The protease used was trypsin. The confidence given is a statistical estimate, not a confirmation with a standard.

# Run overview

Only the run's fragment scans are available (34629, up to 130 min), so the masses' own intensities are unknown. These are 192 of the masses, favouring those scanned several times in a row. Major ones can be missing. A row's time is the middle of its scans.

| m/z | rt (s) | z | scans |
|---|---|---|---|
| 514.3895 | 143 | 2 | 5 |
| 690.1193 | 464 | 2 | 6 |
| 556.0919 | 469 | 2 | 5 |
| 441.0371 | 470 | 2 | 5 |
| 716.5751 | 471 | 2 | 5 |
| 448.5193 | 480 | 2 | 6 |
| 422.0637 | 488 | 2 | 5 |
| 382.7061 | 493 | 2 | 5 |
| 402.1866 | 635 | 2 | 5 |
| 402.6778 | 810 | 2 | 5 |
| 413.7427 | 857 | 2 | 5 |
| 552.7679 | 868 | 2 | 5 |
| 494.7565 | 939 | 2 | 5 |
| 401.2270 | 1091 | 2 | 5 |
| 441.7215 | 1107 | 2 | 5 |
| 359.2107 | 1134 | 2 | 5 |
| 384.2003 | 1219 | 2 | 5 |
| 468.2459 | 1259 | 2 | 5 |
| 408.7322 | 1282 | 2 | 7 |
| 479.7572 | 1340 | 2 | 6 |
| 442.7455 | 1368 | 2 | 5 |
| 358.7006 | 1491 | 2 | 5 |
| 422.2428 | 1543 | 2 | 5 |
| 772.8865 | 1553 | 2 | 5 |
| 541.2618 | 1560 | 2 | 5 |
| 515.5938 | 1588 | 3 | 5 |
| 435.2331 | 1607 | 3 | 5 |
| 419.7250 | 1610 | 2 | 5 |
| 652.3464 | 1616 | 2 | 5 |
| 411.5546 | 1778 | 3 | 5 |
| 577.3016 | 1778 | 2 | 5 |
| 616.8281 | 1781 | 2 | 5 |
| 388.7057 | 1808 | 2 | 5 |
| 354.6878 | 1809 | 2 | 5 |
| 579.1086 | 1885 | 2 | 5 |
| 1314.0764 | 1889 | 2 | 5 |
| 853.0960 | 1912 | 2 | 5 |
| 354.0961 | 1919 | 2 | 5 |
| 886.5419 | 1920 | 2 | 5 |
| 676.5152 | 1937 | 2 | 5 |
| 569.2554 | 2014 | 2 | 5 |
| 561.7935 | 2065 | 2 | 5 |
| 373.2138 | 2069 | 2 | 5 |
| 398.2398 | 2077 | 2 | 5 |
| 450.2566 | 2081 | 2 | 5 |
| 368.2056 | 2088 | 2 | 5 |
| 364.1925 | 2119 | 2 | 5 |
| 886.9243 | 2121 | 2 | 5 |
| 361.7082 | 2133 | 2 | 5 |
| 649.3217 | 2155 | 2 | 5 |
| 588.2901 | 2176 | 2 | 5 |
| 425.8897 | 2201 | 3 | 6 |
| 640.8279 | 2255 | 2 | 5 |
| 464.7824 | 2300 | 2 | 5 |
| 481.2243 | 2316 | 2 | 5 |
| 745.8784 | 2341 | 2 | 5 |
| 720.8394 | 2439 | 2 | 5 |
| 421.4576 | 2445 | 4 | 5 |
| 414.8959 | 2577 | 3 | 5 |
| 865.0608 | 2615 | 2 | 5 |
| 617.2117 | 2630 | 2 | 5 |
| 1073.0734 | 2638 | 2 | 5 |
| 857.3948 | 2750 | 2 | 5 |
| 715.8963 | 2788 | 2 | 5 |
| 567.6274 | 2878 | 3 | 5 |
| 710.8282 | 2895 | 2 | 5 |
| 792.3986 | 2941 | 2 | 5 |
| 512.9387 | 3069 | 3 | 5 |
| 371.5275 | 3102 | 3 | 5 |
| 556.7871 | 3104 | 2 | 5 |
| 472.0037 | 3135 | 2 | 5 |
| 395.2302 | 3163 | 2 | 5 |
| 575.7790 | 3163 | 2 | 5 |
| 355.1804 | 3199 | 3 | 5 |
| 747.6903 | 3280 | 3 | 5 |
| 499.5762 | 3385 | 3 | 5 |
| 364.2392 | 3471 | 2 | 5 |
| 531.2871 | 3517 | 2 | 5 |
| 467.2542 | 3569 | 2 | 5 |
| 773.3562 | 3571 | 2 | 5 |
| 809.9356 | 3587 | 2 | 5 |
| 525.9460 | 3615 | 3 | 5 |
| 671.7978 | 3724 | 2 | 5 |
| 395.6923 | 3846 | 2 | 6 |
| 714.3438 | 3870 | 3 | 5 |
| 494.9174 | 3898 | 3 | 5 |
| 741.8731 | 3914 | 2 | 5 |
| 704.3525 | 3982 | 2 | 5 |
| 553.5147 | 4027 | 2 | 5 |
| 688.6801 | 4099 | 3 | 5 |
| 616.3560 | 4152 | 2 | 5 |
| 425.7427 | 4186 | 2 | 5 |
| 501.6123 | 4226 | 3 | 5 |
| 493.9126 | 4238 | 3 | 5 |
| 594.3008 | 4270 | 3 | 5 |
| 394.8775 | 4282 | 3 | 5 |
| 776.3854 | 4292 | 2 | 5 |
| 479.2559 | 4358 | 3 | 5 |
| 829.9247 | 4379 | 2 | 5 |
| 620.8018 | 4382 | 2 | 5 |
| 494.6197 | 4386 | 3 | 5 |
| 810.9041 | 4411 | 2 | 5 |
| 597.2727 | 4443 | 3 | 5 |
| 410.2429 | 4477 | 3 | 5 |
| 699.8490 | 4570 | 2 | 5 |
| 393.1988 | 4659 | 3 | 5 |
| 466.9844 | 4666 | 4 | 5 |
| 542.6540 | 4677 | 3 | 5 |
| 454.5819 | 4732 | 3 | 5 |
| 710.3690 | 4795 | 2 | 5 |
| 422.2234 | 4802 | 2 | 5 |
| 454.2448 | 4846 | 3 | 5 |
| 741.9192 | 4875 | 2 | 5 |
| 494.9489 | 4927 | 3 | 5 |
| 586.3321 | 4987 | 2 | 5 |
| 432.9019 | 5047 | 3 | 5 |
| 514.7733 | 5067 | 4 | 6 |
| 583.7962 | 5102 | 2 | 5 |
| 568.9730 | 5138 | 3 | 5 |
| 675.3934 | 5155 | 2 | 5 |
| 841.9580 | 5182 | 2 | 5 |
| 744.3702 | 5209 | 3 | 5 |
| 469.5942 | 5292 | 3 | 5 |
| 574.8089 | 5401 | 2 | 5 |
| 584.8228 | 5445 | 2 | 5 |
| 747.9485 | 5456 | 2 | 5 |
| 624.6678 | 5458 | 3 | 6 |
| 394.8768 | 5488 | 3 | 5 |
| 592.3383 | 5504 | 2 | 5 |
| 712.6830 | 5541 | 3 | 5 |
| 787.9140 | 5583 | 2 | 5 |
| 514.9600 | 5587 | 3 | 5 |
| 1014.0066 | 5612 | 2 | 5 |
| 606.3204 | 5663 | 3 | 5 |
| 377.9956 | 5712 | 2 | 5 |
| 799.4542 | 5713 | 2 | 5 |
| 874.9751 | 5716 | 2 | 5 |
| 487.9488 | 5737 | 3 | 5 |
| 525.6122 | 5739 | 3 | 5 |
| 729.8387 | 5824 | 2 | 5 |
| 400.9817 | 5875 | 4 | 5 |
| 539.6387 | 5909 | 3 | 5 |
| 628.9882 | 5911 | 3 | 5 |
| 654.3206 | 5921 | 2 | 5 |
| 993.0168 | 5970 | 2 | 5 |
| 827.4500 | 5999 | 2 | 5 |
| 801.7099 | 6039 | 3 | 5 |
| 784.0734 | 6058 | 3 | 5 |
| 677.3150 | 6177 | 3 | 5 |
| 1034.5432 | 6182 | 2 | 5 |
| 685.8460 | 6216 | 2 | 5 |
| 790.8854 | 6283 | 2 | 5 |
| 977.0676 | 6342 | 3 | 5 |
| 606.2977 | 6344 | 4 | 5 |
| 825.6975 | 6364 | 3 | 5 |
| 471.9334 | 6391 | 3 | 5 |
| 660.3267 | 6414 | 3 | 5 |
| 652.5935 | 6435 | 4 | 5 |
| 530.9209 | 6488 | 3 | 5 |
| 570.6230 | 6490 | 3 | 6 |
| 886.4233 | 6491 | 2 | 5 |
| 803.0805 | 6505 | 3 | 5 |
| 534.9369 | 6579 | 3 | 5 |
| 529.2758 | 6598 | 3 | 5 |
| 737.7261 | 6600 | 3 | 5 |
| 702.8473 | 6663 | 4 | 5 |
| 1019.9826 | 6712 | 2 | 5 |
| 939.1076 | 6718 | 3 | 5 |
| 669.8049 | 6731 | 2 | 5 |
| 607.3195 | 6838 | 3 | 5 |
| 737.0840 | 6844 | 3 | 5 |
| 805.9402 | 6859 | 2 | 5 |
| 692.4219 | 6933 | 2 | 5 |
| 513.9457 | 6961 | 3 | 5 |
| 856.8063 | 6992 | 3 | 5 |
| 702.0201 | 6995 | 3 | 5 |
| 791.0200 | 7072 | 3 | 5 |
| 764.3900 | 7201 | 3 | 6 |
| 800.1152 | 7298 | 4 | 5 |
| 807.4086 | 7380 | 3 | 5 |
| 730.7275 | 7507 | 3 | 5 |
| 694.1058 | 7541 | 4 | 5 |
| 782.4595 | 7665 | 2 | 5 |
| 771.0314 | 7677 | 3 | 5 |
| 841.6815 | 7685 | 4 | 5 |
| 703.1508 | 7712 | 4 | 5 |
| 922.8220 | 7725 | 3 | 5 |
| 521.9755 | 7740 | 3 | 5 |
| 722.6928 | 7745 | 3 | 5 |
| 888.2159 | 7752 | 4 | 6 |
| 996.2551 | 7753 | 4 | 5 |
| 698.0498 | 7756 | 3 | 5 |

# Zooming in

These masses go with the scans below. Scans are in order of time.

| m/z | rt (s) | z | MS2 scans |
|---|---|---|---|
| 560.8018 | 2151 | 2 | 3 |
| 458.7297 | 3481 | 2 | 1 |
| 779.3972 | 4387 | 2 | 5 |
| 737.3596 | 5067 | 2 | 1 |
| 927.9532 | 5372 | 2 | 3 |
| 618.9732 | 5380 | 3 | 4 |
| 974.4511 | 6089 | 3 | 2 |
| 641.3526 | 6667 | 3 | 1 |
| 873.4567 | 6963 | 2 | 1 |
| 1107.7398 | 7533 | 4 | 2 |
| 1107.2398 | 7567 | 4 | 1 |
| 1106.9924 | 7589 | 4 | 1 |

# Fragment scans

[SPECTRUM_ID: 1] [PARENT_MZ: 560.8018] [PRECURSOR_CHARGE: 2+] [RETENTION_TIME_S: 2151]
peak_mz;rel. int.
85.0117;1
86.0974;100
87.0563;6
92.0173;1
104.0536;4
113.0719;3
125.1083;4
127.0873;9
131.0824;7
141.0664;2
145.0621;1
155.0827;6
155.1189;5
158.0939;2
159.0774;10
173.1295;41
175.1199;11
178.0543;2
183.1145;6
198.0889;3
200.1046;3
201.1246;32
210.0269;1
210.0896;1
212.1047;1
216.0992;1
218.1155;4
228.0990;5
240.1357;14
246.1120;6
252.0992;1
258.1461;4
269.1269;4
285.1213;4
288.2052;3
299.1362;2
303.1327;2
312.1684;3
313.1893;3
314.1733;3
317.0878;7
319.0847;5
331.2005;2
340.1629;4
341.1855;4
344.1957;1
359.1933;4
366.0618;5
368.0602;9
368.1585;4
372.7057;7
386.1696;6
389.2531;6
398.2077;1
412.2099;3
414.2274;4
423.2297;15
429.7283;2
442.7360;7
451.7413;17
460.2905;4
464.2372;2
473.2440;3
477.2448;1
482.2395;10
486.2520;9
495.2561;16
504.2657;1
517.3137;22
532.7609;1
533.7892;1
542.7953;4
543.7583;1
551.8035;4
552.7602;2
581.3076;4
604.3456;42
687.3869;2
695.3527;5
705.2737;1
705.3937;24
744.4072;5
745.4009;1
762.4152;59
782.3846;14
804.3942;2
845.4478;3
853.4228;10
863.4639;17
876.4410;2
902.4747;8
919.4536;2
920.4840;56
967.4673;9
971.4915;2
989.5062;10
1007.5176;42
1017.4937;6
Sequences that fit:
* LSGTGTSGATLR (confidence 0.90)
* LSGTGTSGATIR (confidence 0.10)
Assignments under the best match: 86.10 = immonium L/I, 131.08 = int GT-CO, 141.07 = int GT-H2O, 145.06 = int SG, 158.09 = y1-NH3, 159.08 = int GT, 173.13 = a2, 175.12 = y1, 183.11 = b2-H2O, 198.09 = int GTG-H2O, 201.12 = b2, 216.10 = int GTG, 228.10 = int SGT-H2O, 240.14 = b3-H2O, 246.11 = int SGT, 258.15 = b3, 288.21 = y2, 303.13 = int SGTG, 331.20 = a4, 341.19 = b4-H2O, 344.20 = y7-H2O++, 359.19 = b4, 372.71 = y8-H2O++, 389.25 = y3, 398.21 = b5-H2O, 423.23 = y9-H2O++, 451.74 = y10-H2O++, 460.29 = y4, 495.26 = y11-H2O++, 504.27 = y11++, 517.31 = y5, 551.80 = parent-H2O++, 604.35 = y6, 687.39 = y7-H2O, 705.39 = y7, 744.41 = y8-H2O, 762.42 = y8, 845.45 = y9-H2O, 863.46 = y9, 902.47 = y10-H2O, 920.48 = y10, 989.51 = y11-H2O, 1007.52 = y11

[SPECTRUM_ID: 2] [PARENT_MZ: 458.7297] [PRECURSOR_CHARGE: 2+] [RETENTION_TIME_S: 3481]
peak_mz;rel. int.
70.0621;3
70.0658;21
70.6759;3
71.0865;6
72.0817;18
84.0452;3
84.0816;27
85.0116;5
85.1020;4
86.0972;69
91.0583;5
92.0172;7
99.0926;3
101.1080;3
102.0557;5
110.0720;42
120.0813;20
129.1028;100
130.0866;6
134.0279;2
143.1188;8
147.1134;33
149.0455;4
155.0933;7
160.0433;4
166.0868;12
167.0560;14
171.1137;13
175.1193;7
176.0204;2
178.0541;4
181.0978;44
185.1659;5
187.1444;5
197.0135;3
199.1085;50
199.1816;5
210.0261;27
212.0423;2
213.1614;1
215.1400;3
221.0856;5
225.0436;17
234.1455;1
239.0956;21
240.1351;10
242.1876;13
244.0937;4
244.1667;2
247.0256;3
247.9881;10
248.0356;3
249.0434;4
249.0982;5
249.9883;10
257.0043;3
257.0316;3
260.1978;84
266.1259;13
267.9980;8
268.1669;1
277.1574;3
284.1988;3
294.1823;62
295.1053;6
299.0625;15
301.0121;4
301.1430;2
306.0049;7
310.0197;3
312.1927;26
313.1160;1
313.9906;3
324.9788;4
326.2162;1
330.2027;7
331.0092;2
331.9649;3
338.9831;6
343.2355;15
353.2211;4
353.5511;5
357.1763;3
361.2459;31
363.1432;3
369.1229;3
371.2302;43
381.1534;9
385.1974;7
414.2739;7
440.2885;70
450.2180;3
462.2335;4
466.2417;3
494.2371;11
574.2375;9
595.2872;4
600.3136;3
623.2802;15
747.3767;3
Sequences that fit:
* HQDLEKF (confidence 0.95)
Assignments: 84.05 = immonium E-H2O, 84.08 = immonium K-NH3, 86.10 = immonium L/I, 101.11 = immonium K, 102.06 = immonium E, 110.07 = immonium H, 120.08 = immonium F, 166.09 = y1, 249.10 = b2-NH3, 266.13 = b2, 277.16 = y2-NH3, 294.18 = y2, 353.22 = int LEK-H2O, 357.18 = int QDL, 363.14 = b3-H2O, 371.23 = int LEK, 381.15 = b3, 450.22 = parent-NH3++, 466.24 = a4, 494.24 = b4, 595.29 = a5, 623.28 = b5

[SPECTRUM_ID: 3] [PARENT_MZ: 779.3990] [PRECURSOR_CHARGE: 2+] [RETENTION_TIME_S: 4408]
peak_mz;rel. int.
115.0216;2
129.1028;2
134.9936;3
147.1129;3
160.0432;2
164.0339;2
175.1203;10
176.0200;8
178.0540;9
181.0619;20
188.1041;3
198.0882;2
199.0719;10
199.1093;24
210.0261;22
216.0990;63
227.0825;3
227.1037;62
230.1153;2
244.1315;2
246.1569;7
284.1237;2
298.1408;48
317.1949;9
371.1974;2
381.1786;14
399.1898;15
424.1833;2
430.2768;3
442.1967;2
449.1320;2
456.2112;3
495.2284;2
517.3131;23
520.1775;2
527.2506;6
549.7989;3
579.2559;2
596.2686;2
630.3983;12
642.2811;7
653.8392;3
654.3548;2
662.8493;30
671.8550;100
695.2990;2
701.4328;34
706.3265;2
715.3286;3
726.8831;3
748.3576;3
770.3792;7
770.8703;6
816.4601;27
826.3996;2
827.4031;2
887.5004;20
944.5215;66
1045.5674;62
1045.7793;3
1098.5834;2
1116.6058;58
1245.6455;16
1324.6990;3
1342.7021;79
Sequences that fit:
* SQPEATGADAISLAAR (confidence 0.99)
Assignments: 175.12 = y1, 188.10 = a2, 198.09 = b2-H2O, 199.07 = b2-NH3, 199.11 = int PE-CO, 216.10 = b2, 227.10 = int PE, 230.12 = int ATG, 246.16 = y2, 298.14 = int PEA, 317.19 = y3, 371.20 = int ADAI, 399.19 = int PEAT, 424.18 = b4-H2O, 430.28 = y4, 442.20 = b4, 456.21 = int PEATG, 517.31 = y5, 527.25 = int PEATGA, 549.80 = y12-H2O++, 596.27 = b6-H2O, 630.40 = y6, 662.85 = y14-H2O++, 671.86 = y14++, 701.43 = y7, 726.88 = y15-H2O++, 816.46 = y8, 887.50 = y9, 944.52 = y10, 1045.57 = y11, 1116.61 = y12, 1245.65 = y13, 1324.70 = y14-H2O, 1342.70 = y14

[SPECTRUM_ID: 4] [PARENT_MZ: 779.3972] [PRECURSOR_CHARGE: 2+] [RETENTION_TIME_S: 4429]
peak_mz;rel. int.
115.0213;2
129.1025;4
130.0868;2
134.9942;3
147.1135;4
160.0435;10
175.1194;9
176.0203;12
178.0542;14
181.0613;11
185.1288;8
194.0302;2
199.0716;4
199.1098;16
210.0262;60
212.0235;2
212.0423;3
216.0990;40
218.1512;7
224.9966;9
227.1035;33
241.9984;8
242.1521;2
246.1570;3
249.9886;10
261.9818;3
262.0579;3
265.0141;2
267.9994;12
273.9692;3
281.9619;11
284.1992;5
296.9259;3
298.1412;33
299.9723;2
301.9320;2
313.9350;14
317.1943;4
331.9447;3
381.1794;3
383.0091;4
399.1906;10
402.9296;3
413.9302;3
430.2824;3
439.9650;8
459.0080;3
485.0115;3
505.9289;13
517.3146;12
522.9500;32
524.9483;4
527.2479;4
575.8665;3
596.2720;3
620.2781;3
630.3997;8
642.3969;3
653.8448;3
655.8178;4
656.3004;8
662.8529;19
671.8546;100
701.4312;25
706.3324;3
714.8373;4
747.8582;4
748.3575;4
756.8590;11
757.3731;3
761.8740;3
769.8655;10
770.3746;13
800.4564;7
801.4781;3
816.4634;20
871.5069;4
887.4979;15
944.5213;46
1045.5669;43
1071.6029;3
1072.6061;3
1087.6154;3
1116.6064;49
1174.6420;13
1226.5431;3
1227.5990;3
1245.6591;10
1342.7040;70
Same precursor as scan 3 and at about the same time. Shared peaks include that scan's y8, y9, y10, y11, y12, y13, y14 and y14++.
Sequences that fit:
* SQPEATGADAISLAAR (confidence 0.99)
Assignments: 175.12 = y1, 185.13 = int AI, 199.07 = b2-NH3, 199.11 = int PE-CO, 216.10 = b2, 227.10 = int PE, 246.16 = y2, 298.14 = int PEA, 317.19 = y3, 399.19 = int PEAT, 430.28 = y4, 517.31 = y5, 527.25 = int PEATGA, 596.27 = b6-H2O, 630.40 = y6, 662.85 = y14-H2O++, 671.85 = y14++, 701.43 = y7, 816.46 = y8, 887.50 = y9, 944.52 = y10, 1045.57 = y11, 1116.61 = y12, 1245.66 = y13, 1342.70 = y14

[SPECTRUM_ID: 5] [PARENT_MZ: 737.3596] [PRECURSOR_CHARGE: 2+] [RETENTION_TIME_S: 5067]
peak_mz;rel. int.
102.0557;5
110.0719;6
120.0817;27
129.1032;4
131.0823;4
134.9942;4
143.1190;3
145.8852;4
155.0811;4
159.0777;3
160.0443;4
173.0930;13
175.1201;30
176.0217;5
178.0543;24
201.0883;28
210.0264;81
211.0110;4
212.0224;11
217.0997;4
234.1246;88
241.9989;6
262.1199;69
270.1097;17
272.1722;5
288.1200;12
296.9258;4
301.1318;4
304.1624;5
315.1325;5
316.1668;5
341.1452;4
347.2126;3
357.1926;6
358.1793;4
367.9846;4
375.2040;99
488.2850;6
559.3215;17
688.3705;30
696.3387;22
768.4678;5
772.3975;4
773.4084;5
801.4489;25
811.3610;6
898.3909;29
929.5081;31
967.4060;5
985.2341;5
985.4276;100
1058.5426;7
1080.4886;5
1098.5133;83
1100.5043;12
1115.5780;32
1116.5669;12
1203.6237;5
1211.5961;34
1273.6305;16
Sequences that fit:
* AESAAEQVEALAER (confidence 0.98)
Assignments: 102.06 = immonium E, 173.09 = a2, 175.12 = y1, 201.09 = b2, 270.11 = b3-H2O, 288.12 = b3, 304.16 = y2, 341.15 = b4-H2O, 357.19 = y3-H2O, 358.18 = y3-NH3, 375.20 = y3, 488.29 = y4, 559.32 = y5, 688.37 = y6, 898.39 = b9-NH3, 1115.58 = y10, 1273.63 = y12
Looks chimeric with: NFLLSSDQTYER (2+), giving 262.12 = b2, 696.34 = y5, 811.36 = y6, 985.43 = y8, 1098.51 = y9, 1211.60 = y10

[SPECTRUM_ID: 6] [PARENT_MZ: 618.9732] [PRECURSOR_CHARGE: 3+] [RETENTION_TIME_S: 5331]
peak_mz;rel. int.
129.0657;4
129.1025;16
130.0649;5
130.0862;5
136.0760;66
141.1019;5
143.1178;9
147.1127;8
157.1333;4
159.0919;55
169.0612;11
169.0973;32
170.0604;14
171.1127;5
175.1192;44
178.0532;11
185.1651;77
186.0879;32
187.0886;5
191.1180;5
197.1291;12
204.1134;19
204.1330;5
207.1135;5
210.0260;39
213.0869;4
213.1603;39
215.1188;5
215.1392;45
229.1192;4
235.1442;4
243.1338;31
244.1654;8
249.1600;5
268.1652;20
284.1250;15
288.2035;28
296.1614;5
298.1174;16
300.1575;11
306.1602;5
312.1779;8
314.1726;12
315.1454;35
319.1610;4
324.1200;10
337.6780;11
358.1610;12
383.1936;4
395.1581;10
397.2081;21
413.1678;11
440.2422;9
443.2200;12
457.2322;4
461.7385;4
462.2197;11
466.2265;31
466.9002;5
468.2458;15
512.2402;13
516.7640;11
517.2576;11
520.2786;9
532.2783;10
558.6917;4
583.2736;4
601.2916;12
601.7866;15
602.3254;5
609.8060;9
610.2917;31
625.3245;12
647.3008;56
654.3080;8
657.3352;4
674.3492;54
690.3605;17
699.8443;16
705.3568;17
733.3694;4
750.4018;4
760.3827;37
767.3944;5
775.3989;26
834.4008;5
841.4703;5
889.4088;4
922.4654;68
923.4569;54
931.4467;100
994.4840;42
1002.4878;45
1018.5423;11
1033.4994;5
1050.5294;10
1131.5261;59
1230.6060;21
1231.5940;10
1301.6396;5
Sequences that fit:
* VLEDPAVEAPEYVHMR (confidence 0.99)
Assignments: 136.08 = immonium Y, 175.12 = y1, 185.17 = a2, 213.16 = b2, 268.17 = int PAV, 284.13 = int DPA, 300.16 = int AVE, 306.16 = y2, 358.16 = int LED, 383.19 = int DPAV, 397.21 = int PAVE, 413.17 = int EDPA, 443.22 = y3, 457.23 = b4, 466.23 = y7++, 468.25 = int PAVEA, 625.32 = b6, 699.84 = y12++, 705.36 = y5, 834.40 = y6, 931.45 = y7, 1002.49 = y8, 1131.53 = y9, 1230.61 = y10, 1301.64 = y11

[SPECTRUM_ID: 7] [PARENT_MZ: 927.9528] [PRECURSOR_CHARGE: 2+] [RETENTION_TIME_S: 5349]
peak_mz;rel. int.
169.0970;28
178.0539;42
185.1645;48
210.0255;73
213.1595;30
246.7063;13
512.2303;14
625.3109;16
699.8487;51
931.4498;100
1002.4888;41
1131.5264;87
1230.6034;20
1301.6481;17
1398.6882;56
Same neutral mass as scan 6, in a different charge state and at about the same time. Recurring here: scan 6's b2, b6, y7, y8, y9, y10, y11 and y12++.
Sequences that fit:
* VLEDPAVEAPEYVHMR (confidence 0.90)
Assignments: 169.10 = int PA, 185.16 = a2, 213.16 = b2, 625.31 = b6, 699.85 = y12++, 931.45 = y7, 1002.49 = y8, 1131.53 = y9, 1230.60 = y10, 1301.65 = y11, 1398.69 = y12

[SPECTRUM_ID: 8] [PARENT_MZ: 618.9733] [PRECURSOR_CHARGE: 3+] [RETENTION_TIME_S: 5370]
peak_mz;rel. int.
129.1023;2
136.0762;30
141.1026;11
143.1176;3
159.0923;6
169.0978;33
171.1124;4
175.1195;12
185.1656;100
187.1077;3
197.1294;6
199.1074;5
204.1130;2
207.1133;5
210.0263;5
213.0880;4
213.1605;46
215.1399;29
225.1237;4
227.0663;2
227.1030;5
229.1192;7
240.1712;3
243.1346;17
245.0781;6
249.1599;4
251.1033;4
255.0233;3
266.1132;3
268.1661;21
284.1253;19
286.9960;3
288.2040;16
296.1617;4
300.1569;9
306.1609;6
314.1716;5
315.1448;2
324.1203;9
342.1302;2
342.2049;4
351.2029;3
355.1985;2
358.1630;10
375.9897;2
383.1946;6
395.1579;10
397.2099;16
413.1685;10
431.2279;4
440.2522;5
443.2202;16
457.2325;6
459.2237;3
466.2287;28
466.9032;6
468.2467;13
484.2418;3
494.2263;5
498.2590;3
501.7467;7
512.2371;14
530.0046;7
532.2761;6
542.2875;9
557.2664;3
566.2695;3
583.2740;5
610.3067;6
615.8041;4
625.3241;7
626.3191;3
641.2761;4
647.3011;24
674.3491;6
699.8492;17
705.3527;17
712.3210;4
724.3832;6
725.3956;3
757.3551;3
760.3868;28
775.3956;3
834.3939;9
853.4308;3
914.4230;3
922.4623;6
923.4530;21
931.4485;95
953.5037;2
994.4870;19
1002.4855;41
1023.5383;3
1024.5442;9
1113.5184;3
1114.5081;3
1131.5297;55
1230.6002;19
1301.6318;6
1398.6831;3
Same precursor as scan 6. The peaks in common include that scan's y6, y7, y7++, y8, y9, y10, y11 and y12++.
Sequences that fit:
* VLEDPAVEAPEYVHMR (confidence 0.99)
Assignments: 136.08 = immonium Y, 141.10 = int PA-CO, 143.12 = int AV-CO, 169.10 = int PA, 171.11 = int AV, 175.12 = y1, 185.17 = a2, 199.11 = int PE-CO, 213.09 = int DP, 213.16 = b2, 215.14 = int LE-CO, 225.12 = int LE-H2O, 227.07 = int ED-H2O, 227.10 = int PE, 229.12 = int VE, 243.13 = int LE, 245.08 = int ED, 268.17 = int PAV, 284.13 = int DPA, 300.16 = int AVE, 306.16 = y2, 324.12 = int EDP-H2O, 342.13 = int EDP, 342.20 = b3, 358.16 = int LED, 383.19 = int DPAV, 397.21 = int PAVE, 413.17 = int EDPA, 443.22 = y3, 457.23 = b4, 466.23 = y7++, 468.25 = int PAVEA, 501.75 = y8++, 542.29 = y4, 557.27 = y9-H2O++, 566.27 = y9++, 615.80 = y10++, 625.32 = b6, 699.85 = y12++, 705.35 = y5, 724.38 = b7, 757.36 = y13++, 834.39 = y6, 853.43 = b8, 914.42 = y7-NH3, 931.45 = y7, 1002.49 = y8, 1113.52 = y9-H2O, 1114.51 = y9-NH3, 1131.53 = y9, 1230.60 = y10, 1301.63 = y11, 1398.68 = y12

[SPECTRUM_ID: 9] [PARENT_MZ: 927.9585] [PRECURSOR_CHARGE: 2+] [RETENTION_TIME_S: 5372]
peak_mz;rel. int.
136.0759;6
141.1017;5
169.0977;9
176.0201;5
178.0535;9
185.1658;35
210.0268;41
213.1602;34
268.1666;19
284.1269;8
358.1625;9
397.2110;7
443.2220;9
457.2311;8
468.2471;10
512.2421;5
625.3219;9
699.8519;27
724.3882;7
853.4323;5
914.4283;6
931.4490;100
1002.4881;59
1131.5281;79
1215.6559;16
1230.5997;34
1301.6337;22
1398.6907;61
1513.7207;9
The same neutral mass as scan 8, in a different charge state and at about the same time. The peaks in common include scan 8's y3, y7, y8, y9, y10, y11, y12 and y12++.
Sequences that fit:
* VLEDPAVEAPEYVHMR (confidence 0.99)
Assignments: 136.08 = immonium Y, 141.10 = int PA-CO, 169.10 = int PA, 185.17 = a2, 213.16 = b2, 268.17 = int PAV, 284.13 = int DPA, 358.16 = int LED, 397.21 = int PAVE, 443.22 = y3, 457.23 = b4, 468.25 = int PAVEA, 625.32 = b6, 699.85 = y12++, 724.39 = b7, 853.43 = b8, 914.43 = y7-NH3, 931.45 = y7, 1002.49 = y8, 1131.53 = y9, 1230.60 = y10, 1301.63 = y11, 1398.69 = y12, 1513.72 = y13

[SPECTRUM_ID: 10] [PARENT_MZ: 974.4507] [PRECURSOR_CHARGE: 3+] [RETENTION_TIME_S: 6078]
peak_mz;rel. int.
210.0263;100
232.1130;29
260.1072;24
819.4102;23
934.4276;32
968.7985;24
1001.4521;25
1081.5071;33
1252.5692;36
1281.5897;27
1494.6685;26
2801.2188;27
Sequences that fit:
* QMTTSDAANVHALSIEGNFDDC[Carbamidomethyl]QGLVK (confidence 0.60)
Assignments: 232.11 = a2, 260.11 = b2, 819.41 = y7, 934.43 = y8, 1001.45 = b10-H2O, 1081.51 = y9, 1252.57 = y11, 1494.67 = y13

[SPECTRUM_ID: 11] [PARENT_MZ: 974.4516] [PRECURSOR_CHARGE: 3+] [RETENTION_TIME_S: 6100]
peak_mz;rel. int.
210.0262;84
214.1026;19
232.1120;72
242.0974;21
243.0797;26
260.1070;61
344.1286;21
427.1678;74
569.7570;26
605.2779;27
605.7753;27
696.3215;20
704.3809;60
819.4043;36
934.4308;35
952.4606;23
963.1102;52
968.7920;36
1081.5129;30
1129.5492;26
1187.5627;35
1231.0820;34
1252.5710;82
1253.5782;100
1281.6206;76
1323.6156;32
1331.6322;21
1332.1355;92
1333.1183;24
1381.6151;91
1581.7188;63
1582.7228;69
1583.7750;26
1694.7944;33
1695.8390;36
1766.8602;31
Sequences that fit:
* QMTTSDAANVHALSIEGNFDDC[Carbamidomethyl]QGLVK (confidence 0.90)
Assignments: 232.11 = a2, 242.10 = b2-H2O, 243.08 = b2-NH3, 260.11 = b2, 344.13 = b3-NH3, 569.76 = b11-H2O++, 605.28 = b12-H2O++, 605.78 = b12-H2O++ 13C, 704.38 = y6, 819.40 = y7, 934.43 = y8, 968.79 = parent-NH3+++, 1081.51 = y9, 1129.55 = y21++, 1252.57 = y11, 1253.58 = y11 13C, 1323.62 = b13-NH3, 1331.63 = y25++, 1381.62 = y12, 1581.72 = y14, 1582.72 = y14 13C, 1694.79 = y15

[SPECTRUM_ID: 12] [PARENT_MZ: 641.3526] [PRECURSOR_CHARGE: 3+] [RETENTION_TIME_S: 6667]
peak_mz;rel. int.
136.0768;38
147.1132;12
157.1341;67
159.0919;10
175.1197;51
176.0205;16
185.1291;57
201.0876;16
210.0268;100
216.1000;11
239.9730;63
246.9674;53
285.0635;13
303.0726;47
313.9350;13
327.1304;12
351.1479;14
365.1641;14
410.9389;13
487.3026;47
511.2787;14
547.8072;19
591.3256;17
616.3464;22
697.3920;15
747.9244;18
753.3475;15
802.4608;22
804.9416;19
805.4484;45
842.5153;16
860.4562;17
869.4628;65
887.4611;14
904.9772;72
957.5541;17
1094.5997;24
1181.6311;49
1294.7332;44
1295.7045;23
Sequences that fit:
* IAENTVLSHDLLEGALAR (confidence 0.99)
Assignments: 157.13 = a2, 175.12 = y1, 185.13 = b2, 201.09 = int AE, 216.10 = int NT, 487.30 = y5, 547.81 = y10++, 591.33 = y11++, 616.35 = y6, 697.39 = y13++, 747.92 = y14++, 804.94 = y15++, 842.52 = y8, 860.46 = y16-H2O++, 869.46 = y16++, 904.98 = y17++, 957.55 = y9, 1094.60 = y10, 1181.63 = y11, 1294.73 = y12

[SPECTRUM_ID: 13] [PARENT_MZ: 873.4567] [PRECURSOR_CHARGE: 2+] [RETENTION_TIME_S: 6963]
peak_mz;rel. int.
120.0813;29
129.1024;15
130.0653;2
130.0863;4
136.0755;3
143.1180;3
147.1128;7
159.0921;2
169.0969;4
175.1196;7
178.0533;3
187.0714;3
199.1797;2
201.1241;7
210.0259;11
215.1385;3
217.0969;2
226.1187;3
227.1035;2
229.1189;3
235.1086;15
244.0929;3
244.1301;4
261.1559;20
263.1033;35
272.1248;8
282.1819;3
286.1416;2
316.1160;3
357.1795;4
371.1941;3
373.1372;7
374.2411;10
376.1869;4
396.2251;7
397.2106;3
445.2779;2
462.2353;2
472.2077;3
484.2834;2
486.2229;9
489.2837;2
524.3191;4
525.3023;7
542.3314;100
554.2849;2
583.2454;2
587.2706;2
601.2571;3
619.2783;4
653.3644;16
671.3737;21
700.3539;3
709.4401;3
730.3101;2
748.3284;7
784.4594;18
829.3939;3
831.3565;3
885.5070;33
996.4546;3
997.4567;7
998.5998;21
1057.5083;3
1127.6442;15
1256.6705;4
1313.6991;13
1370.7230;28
Sequences that fit:
* FDIGGEELTLEPALNK (confidence 0.90)
Assignments: 120.08 = immonium F, 129.10 = y1-H2O, 130.09 = y1-NH3, 147.11 = y1, 169.10 = int PA, 187.07 = int GE, 201.12 = int DI-CO, 215.14 = int LT, 227.10 = int EP, 229.12 = int DI, 235.11 = a2, 244.09 = int GGE, 244.13 = y2-NH3, 261.16 = y2, 263.10 = b2, 282.18 = int PAL, 286.14 = int DIG, 316.12 = int GEE, 357.18 = int IGGE, 373.14 = int GGEE, 374.24 = y3, 376.19 = b3, 396.23 = int PALN, 445.28 = y4, 525.30 = y5-NH3, 542.33 = y5, 601.26 = b6-H2O, 619.28 = b6, 653.36 = y6-H2O, 671.37 = y6, 730.31 = b7-H2O, 784.46 = y7, 885.51 = y8, 998.60 = y9, 1127.64 = y10, 1256.67 = y11, 1313.70 = y12, 1370.72 = y13

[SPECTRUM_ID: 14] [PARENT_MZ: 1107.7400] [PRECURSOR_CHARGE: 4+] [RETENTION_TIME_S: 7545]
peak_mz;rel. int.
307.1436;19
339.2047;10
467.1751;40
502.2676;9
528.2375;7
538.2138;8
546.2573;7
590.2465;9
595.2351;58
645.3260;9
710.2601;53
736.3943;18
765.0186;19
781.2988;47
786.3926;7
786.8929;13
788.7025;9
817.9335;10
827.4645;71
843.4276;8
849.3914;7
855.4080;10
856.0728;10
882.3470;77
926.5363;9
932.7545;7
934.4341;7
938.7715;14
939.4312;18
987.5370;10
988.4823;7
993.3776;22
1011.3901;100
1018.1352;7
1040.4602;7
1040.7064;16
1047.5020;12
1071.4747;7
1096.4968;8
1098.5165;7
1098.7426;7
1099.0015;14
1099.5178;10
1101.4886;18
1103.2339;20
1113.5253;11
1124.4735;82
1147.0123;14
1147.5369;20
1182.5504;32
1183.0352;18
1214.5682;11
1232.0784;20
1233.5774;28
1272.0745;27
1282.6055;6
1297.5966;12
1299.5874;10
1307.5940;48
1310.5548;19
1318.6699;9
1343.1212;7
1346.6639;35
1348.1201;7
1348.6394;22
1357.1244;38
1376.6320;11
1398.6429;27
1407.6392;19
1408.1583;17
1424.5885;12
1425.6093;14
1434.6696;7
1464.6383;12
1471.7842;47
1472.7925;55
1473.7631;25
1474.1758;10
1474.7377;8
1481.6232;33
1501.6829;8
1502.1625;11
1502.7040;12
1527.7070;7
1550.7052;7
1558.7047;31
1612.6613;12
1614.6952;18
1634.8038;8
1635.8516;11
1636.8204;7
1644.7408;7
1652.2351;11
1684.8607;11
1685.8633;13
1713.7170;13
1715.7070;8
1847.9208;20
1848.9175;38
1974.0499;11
Sequences that fit:
* SYPTAEEYKLDMAN[Deamidated]GRLDAVSDDAVTMGNWLETADGAC[Carbamidomethyl]C[Carbamidomethyl]K isolated at M+2 (confidence 0.90)
Assignments: 307.14 = y2, 467.18 = y3, 538.21 = y4, 595.24 = y5, 710.26 = y6, 781.30 = y7, 882.35 = y8, 938.77 = b26+++, 993.38 = y9-H2O, 1011.39 = y9, 1101.49 = b30+++, 1113.53 = b20++, 1124.47 = y10, 1214.57 = b22++, 1272.07 = b23++, 1297.60 = b11, 1307.59 = b24++, 1310.55 = y11, 1348.12 = b25-H2O++, 1357.12 = b25++, 1398.64 = b26-H2O++, 1407.64 = b26++, 1424.59 = y12, 1464.64 = b27-NH3++, 1481.62 = y13, 1501.68 = b28++, 1558.70 = b29++, 1612.66 = y14, 1614.70 = b14, 1713.72 = y15

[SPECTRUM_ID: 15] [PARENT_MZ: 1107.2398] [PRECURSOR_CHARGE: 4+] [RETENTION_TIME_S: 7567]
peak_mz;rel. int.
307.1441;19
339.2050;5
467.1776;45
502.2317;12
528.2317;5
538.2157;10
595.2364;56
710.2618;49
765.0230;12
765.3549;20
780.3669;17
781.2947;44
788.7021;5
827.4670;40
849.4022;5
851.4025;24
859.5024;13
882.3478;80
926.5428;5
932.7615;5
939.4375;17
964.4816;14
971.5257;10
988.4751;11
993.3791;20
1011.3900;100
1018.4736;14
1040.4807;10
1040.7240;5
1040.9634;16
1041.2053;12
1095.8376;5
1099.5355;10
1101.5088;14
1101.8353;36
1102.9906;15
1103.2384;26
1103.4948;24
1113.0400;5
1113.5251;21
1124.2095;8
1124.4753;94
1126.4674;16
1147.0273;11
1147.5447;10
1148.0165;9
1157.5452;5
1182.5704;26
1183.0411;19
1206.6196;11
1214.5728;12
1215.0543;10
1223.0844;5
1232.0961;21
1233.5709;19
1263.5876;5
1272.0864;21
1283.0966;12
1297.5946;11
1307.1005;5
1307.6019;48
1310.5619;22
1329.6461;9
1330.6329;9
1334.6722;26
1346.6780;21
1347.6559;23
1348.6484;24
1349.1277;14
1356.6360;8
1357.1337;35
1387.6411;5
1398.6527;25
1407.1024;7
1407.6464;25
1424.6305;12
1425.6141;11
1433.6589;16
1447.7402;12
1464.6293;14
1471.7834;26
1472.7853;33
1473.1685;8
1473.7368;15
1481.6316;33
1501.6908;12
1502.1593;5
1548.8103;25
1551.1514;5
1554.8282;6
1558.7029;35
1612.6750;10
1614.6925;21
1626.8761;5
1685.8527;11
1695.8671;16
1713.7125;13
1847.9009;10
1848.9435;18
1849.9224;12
Sequences that fit:
* SYPTAEEYKLDMAN[Deamidated]GRLDAVSDDAVTMGNWLETADGAC[Carbamidomethyl]C[Carbamidomethyl]K (confidence 0.85)
Assignments: 307.14 = y2, 467.18 = y3, 502.23 = b5-H2O, 528.23 = int PTAEE, 538.22 = y4, 595.24 = y5, 710.26 = y6, 781.29 = y7, 882.35 = y8, 993.38 = y9-H2O, 1011.39 = y9, 1101.51 = b30+++, 1101.84 = b30+++ 13C, 1102.99 = parent-NH3++++, 1103.24 = parent-NH3++++ 13C, 1103.49 = parent-NH3++++ 13C2, 1113.53 = b20++, 1124.48 = y10, 1148.02 = b21-H2O++, 1182.57 = b10, 1214.57 = b22++, 1272.09 = b23++, 1297.59 = b11, 1307.60 = b24++, 1310.56 = y11, 1357.13 = b25++, 1398.65 = b26-H2O++, 1407.65 = b26++, 1464.63 = b27-NH3++, 1473.17 = b27++, 1481.63 = y13, 1501.69 = b28++, 1558.70 = b29++, 1612.68 = y14, 1614.69 = b14, 1713.71 = y15

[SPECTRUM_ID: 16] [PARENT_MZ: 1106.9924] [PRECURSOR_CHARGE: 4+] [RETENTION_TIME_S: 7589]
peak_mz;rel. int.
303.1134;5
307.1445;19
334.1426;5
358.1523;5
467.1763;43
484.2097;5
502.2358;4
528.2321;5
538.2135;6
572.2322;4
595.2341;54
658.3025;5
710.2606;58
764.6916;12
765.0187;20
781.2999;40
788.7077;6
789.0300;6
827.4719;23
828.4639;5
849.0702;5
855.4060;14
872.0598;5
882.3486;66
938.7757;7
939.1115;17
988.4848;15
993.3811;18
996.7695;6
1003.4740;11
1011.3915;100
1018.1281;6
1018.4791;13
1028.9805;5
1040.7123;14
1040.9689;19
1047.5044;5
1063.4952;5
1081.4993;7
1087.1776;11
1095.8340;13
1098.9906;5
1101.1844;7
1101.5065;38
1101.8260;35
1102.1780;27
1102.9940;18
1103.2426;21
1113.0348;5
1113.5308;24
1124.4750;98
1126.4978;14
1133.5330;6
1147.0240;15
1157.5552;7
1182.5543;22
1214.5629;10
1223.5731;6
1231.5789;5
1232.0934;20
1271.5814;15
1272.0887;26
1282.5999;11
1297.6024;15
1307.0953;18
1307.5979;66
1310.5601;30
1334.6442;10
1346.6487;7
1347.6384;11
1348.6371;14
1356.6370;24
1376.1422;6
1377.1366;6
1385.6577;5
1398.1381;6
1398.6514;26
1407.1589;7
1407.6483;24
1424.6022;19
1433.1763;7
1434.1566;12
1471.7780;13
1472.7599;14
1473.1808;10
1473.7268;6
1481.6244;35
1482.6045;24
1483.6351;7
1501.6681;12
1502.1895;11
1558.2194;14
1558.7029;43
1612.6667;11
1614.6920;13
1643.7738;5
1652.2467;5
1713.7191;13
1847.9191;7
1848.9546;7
Compared with scan 15, this peptide measures about 0.99 Da lighter. Recurring here: scan 15's y7, y8, y9, y10, y11, y13, y14 and y15. Moved by the same mass, divided by the ion's charge: that scan's b20++ to 1113.03, b23++ to 1271.58, b24++ to 1307.10, b25++ to 1356.64, b26++ to 1407.16.
Sequences that fit:
* SYPTAEEYKLDMANGRLDAVSDDAVTMGNWLETADGAC[Carbamidomethyl]C[Carbamidomethyl]K (confidence 0.99)
Assignments: 303.11 = int MGN, 307.14 = y2, 358.15 = int GNW, 467.18 = y3, 502.24 = b5-H2O, 528.23 = int PTAEE, 538.21 = y4, 595.23 = y5, 710.26 = y6, 781.30 = y7, 882.35 = y8, 993.38 = y9-H2O, 1011.39 = y9, 1063.50 = b19++, 1113.03 = b20++, 1124.48 = y10, 1271.58 = b23++, 1272.09 = b23++ 13C, 1297.60 = b11, 1307.10 = b24++, 1310.56 = y11, 1347.64 = b25-H2O++, 1356.64 = b25++, 1398.14 = b26-H2O++, 1398.65 = b26-NH3++, 1407.16 = b26++, 1424.60 = y12, 1481.62 = y13, 1558.22 = b29++, 1612.67 = y14, 1713.72 = y15

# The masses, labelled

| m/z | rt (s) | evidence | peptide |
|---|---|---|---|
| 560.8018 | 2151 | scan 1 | LSGTGTSGATLR |
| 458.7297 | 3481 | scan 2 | HQDLEKF |
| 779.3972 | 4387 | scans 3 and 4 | SQPEATGADAISLAAR |
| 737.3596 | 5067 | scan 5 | AESAAEQVEALAER |
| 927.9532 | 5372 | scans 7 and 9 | VLEDPAVEAPEYVHMR |
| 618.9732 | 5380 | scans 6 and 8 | VLEDPAVEAPEYVHMR |
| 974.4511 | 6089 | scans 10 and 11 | QMTTSDAANVHALSIEGNFDDC[Carbamidomethyl]QGLVK |
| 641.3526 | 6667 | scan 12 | IAENTVLSHDLLEGALAR |
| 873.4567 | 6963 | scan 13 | FDIGGEELTLEPALNK |
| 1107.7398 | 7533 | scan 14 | SYPTAEEYKLDMAN[Deamidated]GRLDAVSDDAVTMGNWLETADGAC[Carbamidomethyl]C[Carbamidomethyl]K isolated at M+2 |
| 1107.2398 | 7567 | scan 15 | SYPTAEEYKLDMAN[Deamidated]GRLDAVSDDAVTMGNWLETADGAC[Carbamidomethyl]C[Carbamidomethyl]K |
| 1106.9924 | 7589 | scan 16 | SYPTAEEYKLDMANGRLDAVSDDAVTMGNWLETADGAC[Carbamidomethyl]C[Carbamidomethyl]K |